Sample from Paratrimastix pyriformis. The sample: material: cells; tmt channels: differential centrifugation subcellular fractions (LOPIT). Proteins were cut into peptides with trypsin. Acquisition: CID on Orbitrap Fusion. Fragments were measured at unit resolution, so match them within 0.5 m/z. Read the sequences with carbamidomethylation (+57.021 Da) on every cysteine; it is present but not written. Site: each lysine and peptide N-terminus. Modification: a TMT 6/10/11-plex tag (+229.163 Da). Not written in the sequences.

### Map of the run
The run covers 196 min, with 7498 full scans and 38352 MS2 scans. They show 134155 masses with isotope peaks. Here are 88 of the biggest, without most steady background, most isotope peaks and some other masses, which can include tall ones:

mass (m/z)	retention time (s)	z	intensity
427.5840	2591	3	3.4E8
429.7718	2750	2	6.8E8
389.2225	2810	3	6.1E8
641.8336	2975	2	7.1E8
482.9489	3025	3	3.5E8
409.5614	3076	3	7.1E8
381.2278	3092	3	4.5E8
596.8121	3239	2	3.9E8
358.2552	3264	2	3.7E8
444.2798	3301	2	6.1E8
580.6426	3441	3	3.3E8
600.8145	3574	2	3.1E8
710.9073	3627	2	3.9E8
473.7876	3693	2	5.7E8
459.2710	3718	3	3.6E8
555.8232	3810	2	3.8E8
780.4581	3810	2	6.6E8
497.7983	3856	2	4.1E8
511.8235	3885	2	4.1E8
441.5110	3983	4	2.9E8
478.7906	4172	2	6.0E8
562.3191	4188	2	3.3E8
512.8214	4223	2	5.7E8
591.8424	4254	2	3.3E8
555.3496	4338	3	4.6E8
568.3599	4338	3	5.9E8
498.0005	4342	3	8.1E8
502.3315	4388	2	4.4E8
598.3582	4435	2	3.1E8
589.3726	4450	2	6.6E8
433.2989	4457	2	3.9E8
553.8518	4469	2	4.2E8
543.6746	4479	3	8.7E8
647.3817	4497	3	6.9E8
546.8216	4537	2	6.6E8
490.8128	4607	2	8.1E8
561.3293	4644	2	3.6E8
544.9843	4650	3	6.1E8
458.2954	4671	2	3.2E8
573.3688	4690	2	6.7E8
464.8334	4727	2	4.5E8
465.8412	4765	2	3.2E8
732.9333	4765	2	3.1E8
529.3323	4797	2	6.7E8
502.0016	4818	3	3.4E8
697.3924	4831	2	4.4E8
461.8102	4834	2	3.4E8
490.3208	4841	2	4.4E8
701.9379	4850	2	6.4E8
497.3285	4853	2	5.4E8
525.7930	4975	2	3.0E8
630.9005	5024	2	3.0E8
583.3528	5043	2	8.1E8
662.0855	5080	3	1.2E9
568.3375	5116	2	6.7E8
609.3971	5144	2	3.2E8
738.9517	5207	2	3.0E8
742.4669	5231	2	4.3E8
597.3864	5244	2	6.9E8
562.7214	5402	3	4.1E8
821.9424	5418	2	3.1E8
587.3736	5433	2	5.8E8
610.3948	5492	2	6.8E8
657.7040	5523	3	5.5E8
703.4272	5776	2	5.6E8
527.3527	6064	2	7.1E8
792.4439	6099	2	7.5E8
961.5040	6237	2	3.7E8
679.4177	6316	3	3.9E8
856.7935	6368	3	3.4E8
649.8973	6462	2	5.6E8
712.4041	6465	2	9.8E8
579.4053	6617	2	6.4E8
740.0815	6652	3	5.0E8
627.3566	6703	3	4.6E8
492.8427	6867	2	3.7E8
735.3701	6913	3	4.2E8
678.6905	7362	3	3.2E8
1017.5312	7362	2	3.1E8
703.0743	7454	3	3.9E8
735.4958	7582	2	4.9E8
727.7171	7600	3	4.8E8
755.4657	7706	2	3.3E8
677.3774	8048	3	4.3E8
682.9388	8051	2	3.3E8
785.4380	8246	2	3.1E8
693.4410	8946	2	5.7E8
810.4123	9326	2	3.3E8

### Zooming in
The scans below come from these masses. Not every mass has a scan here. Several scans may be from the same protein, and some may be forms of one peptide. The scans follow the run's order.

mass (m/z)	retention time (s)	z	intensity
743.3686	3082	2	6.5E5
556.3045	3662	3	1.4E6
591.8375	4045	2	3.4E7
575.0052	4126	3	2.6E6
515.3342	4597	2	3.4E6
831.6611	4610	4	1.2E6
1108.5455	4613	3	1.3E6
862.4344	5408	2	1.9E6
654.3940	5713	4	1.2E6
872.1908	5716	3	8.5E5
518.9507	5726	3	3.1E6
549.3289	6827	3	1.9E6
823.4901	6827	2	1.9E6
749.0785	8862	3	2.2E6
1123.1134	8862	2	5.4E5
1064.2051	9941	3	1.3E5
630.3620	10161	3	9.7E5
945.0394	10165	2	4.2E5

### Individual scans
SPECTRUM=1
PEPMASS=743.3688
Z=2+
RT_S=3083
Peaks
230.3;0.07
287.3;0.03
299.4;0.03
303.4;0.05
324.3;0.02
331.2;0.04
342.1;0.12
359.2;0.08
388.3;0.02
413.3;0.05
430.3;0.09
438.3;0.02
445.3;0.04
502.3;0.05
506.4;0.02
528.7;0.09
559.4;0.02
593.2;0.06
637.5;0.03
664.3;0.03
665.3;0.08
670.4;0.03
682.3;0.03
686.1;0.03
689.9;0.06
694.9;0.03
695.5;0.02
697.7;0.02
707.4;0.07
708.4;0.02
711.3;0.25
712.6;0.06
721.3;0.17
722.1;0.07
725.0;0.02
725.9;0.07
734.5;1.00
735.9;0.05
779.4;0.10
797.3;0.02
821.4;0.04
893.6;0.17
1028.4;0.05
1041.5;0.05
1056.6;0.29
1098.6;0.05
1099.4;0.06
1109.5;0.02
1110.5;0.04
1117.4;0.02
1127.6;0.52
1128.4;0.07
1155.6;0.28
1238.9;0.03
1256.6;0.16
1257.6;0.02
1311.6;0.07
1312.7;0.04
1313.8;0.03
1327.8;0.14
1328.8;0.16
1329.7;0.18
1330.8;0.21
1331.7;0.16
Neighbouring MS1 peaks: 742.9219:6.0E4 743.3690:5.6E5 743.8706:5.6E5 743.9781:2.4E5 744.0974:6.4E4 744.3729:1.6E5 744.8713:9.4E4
Leading candidate: TGGGYNNYAPSR
Certainty: firm, 99%
Identified fragments:
a1+ 303.4
b1+ 331.2
y3-NH3+ 342.1
y3+ 359.2
b2+ 388.3
y4-NH3+ 413.3
y4+ 430.3
b3+ 445.3
b4+ 502.3
y5+ 593.2
a5+ 637.5
b5+ 665.3
y6+ 707.4
y6+ 13C 708.4
parent-H2O++ 734.5
b6+ 779.4
y7+ 821.4
b7+ 893.6
y9+ 1041.5
b8+ 1056.6
y10+ 1098.6
b9-H2O+ 1109.5
b9-NH3+ 1110.5
b9+ 1127.6
b9+ 13C 1128.4
y11+ 1155.6
b11+ 1311.6
b11+ 13C 1312.7

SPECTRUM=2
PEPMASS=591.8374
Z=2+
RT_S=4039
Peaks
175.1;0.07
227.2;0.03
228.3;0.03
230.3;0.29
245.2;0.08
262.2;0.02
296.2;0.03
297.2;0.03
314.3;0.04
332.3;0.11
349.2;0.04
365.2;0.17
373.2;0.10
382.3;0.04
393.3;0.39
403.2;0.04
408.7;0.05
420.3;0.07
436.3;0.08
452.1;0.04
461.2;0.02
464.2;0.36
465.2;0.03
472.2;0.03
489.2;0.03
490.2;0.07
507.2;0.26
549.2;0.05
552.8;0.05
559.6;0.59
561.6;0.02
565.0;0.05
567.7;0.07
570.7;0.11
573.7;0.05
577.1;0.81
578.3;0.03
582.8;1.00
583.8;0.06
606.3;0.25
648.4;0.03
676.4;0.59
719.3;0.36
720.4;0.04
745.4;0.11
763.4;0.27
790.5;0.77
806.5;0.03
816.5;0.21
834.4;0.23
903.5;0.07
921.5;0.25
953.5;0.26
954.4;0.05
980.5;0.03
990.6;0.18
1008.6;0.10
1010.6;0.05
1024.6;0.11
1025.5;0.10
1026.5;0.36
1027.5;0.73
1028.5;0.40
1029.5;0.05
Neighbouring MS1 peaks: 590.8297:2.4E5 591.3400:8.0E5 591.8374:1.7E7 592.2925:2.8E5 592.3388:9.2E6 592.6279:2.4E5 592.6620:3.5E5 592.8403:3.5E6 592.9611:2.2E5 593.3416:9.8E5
Leading candidate: YALVSASSR
Certainty: firm, 99%
Identified fragments:
y1+ 175.1
y2-NH3+ or y5-H2O++ 245.2
y2+ 262.2
y3+ 349.2
a1+ 365.2
b1+ 393.3
y4-NH3+ 403.2
y4+ 420.3
a2+ 436.3
b2+ 464.2
b2+ 13C 465.2
y5-H2O+ 489.2
y5-NH3+ 490.2
y5+ 507.2
parent-H2O++ 582.8
y6+ 606.3
a4+ 648.4
b4+ 676.4
y7+ 719.3
y7+ 13C 720.4
b5-H2O+ 745.4
b5+ 763.4
y8+ 790.5
a6+ 806.5
b6-H2O+ 816.5
b6+ 834.4
b7-H2O+ 903.5
b7+ 921.5
a8+ 980.5
b8-H2O+ 990.6
b8+ 1008.6

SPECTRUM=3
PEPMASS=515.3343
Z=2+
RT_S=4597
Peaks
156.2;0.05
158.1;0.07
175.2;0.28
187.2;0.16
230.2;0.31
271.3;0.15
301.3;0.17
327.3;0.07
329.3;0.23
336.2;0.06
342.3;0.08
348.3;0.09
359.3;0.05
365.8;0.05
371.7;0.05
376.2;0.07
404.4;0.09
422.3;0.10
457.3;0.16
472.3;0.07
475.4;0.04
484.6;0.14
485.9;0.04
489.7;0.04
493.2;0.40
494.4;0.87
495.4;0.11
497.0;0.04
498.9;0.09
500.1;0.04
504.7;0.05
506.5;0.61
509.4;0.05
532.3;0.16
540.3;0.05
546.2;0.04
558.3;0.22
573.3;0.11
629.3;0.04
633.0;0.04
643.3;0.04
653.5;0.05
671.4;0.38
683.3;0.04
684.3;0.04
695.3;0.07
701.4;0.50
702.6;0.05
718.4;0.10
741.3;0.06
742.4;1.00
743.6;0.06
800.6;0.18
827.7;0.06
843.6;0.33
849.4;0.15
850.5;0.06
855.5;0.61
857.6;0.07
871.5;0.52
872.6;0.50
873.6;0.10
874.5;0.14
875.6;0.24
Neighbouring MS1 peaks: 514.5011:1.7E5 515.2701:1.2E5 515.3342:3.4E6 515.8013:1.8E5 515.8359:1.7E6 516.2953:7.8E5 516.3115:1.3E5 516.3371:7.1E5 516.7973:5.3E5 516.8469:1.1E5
Leading candidate: VQTLALR
Certainty: firm, 99%
Identified fragments:
y1-NH3+ 158.1
y1+ 175.2
a1+ 301.3
b1+ 329.3
y6-H2O++ or y3-NH3+ 342.3
y3+ 359.3
b2+ 457.3
y4+ 472.3
parent-H2O++ 506.5
b3-H2O+ 540.3
b3+ 558.3
y5+ 573.3
b4-H2O+ 653.5
b4+ 671.4
y6-H2O+ 683.3
y6+ 701.4
b5+ 742.4
b6+ 855.5

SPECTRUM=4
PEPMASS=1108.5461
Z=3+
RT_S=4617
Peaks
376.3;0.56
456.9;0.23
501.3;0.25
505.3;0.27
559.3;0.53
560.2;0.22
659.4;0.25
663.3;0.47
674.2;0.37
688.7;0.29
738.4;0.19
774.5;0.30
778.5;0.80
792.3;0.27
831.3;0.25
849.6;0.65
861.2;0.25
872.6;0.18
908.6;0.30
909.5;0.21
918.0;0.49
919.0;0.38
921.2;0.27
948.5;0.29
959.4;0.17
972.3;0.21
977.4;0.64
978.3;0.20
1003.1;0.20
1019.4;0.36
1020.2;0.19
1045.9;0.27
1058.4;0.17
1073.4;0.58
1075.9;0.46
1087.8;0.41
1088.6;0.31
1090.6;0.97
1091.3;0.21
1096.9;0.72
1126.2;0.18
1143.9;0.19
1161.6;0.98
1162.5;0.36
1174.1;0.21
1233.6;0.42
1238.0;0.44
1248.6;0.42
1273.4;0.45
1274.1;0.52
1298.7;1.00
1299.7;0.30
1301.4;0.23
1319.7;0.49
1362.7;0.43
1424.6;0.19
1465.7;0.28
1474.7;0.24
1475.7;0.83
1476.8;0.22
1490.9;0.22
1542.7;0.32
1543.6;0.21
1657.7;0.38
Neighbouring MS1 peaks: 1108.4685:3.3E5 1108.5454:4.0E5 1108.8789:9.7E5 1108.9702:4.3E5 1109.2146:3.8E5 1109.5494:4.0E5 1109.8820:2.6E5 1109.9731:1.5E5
Leading candidate: TAGTVDSSAAASAGVEQTQEQQQADGTEK
Certainty: firm, 99%
Identified fragments:
y1+ 376.3
y2+ 505.3
b5+ 659.4
y4+ 663.3
b14++ 688.7
b15++ 738.4
b6+ 774.5
y5+ 778.5
y6+ 849.6
b18-H2O++ 908.6
b8+ 948.5
y7+ 977.4
y7+ 13C 978.3
y16++ 1003.1
b9+ 1019.4
b9+ 13C 1020.2
b20++ 1045.9
y8-NH3+ 1088.6
b10+ 1090.6
b11+ 1161.6
b11+ 13C 1162.5
b22++ 1174.1
y9+ 1233.6
b23++ 1238.0
b12+ 1248.6
b24++ 1274.1
b13+ 1319.7
y10+ 1362.7
y26-NH3++ or y26-H2O++ 1424.6
b28-H2O++ 1465.7
b28++ 1474.7
b15+ 1475.7
b15+ 13C 1476.8
y11+ 1490.9

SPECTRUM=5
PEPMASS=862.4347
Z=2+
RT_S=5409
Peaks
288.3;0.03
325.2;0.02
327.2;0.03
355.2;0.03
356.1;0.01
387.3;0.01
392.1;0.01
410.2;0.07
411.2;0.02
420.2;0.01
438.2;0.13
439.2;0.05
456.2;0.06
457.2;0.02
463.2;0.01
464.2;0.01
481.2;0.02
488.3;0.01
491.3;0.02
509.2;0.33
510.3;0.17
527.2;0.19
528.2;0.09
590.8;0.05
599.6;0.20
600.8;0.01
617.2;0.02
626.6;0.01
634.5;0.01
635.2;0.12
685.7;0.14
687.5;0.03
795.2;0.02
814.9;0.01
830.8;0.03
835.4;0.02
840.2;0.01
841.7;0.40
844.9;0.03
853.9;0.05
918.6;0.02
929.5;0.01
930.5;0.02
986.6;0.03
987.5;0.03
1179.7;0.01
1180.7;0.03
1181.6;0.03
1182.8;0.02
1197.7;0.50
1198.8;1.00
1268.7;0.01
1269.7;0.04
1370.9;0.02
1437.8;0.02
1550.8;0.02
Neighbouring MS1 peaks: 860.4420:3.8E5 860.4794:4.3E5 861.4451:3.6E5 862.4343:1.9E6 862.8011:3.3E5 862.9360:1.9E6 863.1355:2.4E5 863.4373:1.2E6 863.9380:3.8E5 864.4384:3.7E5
Leading candidate: not identified

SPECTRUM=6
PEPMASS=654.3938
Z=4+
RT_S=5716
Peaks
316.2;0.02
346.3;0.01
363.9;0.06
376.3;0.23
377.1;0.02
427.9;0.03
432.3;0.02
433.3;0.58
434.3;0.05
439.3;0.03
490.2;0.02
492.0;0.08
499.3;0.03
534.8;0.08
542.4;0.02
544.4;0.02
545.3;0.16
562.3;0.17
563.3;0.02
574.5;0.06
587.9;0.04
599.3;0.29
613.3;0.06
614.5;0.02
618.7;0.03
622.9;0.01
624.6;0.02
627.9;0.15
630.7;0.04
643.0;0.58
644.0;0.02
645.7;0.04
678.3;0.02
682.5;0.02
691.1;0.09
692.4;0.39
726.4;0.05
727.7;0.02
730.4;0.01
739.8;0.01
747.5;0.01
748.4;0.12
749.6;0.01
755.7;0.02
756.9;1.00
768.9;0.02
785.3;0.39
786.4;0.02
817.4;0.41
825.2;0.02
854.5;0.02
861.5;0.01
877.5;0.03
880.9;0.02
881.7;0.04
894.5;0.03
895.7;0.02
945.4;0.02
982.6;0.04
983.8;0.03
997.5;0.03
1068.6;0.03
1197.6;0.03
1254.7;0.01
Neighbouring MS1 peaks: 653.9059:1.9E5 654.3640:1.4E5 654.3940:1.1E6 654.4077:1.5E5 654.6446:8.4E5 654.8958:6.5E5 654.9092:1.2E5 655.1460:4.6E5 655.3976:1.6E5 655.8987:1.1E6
Leading candidate: IAQALQQPGVQKPQVAGPAVR
Certainty: good, 90%
Identified fragments:
b7++ 492.0
y5+ 499.3
y14+++ 545.3
b4+ 613.3
b4+ 13C 614.5
b5+ 726.4
y14++ 817.4
b6+ 854.5
y9-NH3+ 877.5
y9+ 894.5
b7+ 982.6
b7+ 13C 983.8

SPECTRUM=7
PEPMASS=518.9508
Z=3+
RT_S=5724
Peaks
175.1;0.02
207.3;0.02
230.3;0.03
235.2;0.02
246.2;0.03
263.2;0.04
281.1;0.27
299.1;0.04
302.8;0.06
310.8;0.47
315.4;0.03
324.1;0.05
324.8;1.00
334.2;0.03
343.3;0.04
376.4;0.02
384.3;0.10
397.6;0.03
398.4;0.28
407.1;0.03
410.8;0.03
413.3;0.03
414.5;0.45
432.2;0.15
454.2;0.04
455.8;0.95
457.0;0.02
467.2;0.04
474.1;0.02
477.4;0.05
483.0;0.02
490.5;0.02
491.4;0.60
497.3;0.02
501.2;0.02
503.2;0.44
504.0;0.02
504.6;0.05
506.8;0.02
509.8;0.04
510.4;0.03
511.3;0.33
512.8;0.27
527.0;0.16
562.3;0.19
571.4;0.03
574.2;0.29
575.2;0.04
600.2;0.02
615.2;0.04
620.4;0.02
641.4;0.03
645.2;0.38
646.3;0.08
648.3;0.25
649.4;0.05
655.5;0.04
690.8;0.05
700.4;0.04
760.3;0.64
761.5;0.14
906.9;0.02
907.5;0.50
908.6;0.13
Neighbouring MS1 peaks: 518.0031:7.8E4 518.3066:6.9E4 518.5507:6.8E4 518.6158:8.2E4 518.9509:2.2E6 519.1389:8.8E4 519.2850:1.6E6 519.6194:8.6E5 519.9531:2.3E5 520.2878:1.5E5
Leading candidate: LAPHFDAAAWAR
Certainty: firm, 99%
Identified fragments:
y1+ 175.1
y2+ 246.2
b4++ 324.8
b1+ 343.3
b5++ 398.4
y3+ 432.2
y8++ 454.2
b6++ 455.8
b7++ 491.4
y4+ 503.2
y4+ 13C 504.0
b3+ 511.3
parent-H2O+++ 512.8
b8++ 527.0
b9++ or y10-H2O++ 562.3
y10++ 571.4
y5+ 574.2
y5+ 13C 575.2
a4+ 620.4
y6+ 645.2
y6+ 13C 646.3
b4+ 648.3
b4+ 13C 649.4
b10++ 655.5
b11++ 690.8
y7+ 760.3
y8+ 907.5
y8+ 13C 908.6

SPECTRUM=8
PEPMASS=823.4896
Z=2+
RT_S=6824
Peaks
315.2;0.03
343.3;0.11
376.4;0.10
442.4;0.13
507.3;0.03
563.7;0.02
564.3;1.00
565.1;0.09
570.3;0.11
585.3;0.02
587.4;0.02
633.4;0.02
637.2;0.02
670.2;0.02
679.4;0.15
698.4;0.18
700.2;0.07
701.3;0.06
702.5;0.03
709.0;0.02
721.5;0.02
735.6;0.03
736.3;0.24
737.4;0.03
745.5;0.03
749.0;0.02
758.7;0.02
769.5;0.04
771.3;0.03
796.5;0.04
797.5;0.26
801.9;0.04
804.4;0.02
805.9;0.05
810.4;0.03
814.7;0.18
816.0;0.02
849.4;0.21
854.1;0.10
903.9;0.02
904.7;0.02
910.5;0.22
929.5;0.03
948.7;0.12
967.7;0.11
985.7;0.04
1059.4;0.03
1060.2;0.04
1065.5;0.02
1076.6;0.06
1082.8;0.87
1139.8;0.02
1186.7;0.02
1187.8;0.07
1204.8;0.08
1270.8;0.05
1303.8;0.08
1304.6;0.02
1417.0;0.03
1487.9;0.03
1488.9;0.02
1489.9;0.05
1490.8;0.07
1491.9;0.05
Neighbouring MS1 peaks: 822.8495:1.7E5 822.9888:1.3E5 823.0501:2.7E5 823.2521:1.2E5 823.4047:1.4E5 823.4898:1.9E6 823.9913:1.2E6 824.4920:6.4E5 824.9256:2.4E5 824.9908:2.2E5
Leading candidate: LVQQVLGN[+0.9840]GMK
Certainty: firm, 99%
Identified fragments:
a1+ 315.2
b1+ 343.3
y1+ 376.4
b2+ 442.4
y2+ 507.3
y3+ 564.3
y3+ 13C 565.1
b3+ 570.3
y4+ 679.4
b4+ 698.4
y5+ 736.3
y5+ 13C 737.4
a5+ 769.5
b5+ 797.5
parent-H2O++ 814.7
y6+ 849.4
b6+ 910.5
y7+ 948.7
b7+ 967.7
b8-NH3+ 1065.5
y8+ 1076.6
b8+ 1082.8
b9+ 1139.8
y9-H2O+ 1186.7
y9-NH3+ 1187.8
y9+ 1204.8
b10+ 1270.8
y10+ 1303.8
y10+ 13C 1304.6

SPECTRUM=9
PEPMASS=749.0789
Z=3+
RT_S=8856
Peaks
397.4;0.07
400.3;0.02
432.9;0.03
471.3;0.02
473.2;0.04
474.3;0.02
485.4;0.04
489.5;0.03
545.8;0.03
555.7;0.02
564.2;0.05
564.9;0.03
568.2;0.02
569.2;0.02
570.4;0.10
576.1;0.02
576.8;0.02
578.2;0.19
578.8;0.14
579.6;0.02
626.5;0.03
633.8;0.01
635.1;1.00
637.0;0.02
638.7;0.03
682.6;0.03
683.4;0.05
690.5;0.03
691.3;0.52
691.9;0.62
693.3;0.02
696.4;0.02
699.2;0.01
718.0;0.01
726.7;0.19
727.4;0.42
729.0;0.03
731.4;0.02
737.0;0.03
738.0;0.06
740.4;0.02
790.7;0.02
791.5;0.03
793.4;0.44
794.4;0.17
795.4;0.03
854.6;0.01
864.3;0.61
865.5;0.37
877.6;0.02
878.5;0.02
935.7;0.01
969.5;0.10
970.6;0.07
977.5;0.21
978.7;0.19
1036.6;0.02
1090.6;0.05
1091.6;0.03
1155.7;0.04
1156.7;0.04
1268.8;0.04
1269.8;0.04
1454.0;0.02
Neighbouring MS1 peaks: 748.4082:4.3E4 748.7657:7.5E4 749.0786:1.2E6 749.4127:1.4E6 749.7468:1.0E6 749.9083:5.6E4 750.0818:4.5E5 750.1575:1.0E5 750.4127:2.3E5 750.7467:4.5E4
Leading candidate: VAAVLGNDWLIAPQEYTR
Certainty: firm, 99%
Identified fragments:
b2+ 400.3
b3+ 471.3
y9++ 545.8
y4+ 568.2
b4+ 570.4
b9++ 578.2
b10++ 635.1
b5+ 683.4
b11++ 691.3
y5+ 696.4
b12++ 726.7
y6+ 793.4
y6+ 13C 794.4
b7+ 854.6
y7+ 864.3
y7+ 13C 865.5
b8+ 969.5
b8+ 13C 970.6
y8+ 977.5
y9+ 1090.6
y9+ 13C 1091.6
b9+ 1155.7
b10+ 1268.8
b10+ 13C 1269.8

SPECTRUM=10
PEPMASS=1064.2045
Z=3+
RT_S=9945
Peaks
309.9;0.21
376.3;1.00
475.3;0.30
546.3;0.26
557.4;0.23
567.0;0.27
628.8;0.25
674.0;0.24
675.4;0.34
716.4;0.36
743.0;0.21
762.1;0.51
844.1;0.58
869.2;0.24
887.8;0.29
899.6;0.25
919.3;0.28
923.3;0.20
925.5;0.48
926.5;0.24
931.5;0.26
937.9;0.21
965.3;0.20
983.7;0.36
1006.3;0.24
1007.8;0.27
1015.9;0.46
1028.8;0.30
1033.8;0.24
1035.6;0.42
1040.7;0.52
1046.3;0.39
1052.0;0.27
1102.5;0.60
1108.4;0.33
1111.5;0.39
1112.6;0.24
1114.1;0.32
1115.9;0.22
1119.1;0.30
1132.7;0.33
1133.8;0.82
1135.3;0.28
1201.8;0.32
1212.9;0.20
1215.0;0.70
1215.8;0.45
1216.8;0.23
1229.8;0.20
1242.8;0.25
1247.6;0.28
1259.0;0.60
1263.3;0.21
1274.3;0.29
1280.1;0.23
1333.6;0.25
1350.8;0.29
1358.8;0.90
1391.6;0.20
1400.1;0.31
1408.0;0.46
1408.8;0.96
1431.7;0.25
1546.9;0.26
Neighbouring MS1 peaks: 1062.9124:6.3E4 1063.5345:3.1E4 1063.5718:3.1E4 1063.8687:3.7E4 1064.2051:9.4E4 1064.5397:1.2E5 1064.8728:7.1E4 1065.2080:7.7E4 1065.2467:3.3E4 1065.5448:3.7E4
Leading candidate: SPQYLDQADAIDGTFDLWYSEAVK
Certainty: good, 90%
Identified fragments:
y1+ 376.3
y2+ 475.3
y3+ 546.3
b8++ 567.0
y4+ 675.4
b14-H2O++ 844.1
y6+ 925.5
b16++ 983.7
b17++ 1040.7
y7+ 1111.5
y7+ 13C 1112.6
b8+ 1132.7
b18++ 1133.8
b19++ 1215.0
b9+ 1247.6
b20++ 1259.0
b22++ 1358.8
b23++ 1408.0
b11+ 1431.7
b12+ 1546.9

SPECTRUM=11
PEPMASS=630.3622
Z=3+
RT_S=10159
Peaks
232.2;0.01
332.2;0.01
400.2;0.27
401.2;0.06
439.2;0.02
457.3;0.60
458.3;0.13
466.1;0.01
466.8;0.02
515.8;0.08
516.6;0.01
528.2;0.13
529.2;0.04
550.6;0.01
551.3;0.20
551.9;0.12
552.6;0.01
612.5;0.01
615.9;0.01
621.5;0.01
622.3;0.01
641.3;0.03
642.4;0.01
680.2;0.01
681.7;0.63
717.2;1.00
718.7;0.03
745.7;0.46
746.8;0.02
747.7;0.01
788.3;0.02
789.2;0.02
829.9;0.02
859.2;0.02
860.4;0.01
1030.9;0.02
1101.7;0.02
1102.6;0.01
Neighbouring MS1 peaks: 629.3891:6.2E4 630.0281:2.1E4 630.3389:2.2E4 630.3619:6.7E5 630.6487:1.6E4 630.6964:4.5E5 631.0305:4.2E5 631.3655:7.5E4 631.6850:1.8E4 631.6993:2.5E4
Leading candidate: TDGLTTLVAFLAGPAGR
Certainty: firm, 99%
Identified fragments:
y4+ 400.2
y4+ 13C 401.2
y5+ 457.3
y5+ 13C 458.3
b8++ 515.8
y6+ 528.2
y6+ 13C 529.2
b9++ 551.3
y7+ 641.3
y7+ 13C 642.4
b11++ 681.7
b12++ or b5+ 717.2
b13++ 745.7
b15++ 829.9
b9+ 1101.7
b9+ 13C 1102.6

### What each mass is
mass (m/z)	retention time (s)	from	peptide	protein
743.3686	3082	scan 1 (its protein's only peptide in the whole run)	TGGGYNNYAPSR	Uncharacterized protein (A0ABQ8USE7) (rests on one peptide)
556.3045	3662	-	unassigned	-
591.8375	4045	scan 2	YALVSASSR	arginine--tRNA ligase (A0ABQ8UKX4)
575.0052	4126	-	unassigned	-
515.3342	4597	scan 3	VQTLALR	Uncharacterized protein (A0ABQ8ULW4)
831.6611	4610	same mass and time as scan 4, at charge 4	TAGTVDSSAAASAGVEQTQEQQQADGTEK	Uncharacterized protein (A0ABQ8ULW4)
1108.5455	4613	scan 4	TAGTVDSSAAASAGVEQTQEQQQADGTEK	Uncharacterized protein (A0ABQ8ULW4)
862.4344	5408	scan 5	unassigned	-
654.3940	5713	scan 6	IAQALQQPGVQKPQVAGPAVR	Uncharacterized protein (A0ABQ8ULW4)
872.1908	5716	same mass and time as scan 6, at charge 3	IAQALQQPGVQKPQVAGPAVR	Uncharacterized protein (A0ABQ8ULW4)
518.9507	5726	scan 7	LAPHFDAAAWAR	Uncharacterized protein (A0ABQ8UU90)
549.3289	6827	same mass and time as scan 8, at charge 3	LVQQVLGN[+0.9840]GMK	arginine--tRNA ligase (A0ABQ8UKX4)
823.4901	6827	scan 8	LVQQVLGN[+0.9840]GMK	arginine--tRNA ligase (A0ABQ8UKX4)
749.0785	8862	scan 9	VAAVLGNDWLIAPQEYTR	Uncharacterized protein (A0ABQ8ULW4)
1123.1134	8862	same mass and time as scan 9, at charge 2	VAAVLGNDWLIAPQEYTR	Uncharacterized protein (A0ABQ8ULW4)
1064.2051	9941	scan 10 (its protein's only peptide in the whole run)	SPQYLDQADAIDGTFDLWYSEAVK	small monomeric GTPase (A0ABQ8UXY5) (rests on one peptide)
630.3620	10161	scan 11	TDGLTTLVAFLAGPAGR	Uncharacterized protein (A0ABQ8UU90)
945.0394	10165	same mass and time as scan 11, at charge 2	TDGLTTLVAFLAGPAGR	Uncharacterized protein (A0ABQ8UU90)

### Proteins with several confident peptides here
- Scans 2 and 8: 2 peptides of arginine--tRNA ligase (PAPYR_3916, A0ABQ8UKX4). These scans cover residues 559-567 and 709-719 of its 729 residues.
- Scans 3, 4, 6 and 9: 4 peptides of Uncharacterized protein (PAPYR_3552, A0ABQ8ULW4). These scans cover residues 433-461, 469-507 and 527-533 of its 683 residues.
- Scans 7 and 11: 2 peptides of Uncharacterized protein (PAPYR_698, A0ABQ8UU90). These scans cover residues 432-448 and 544-555 of its 694 residues.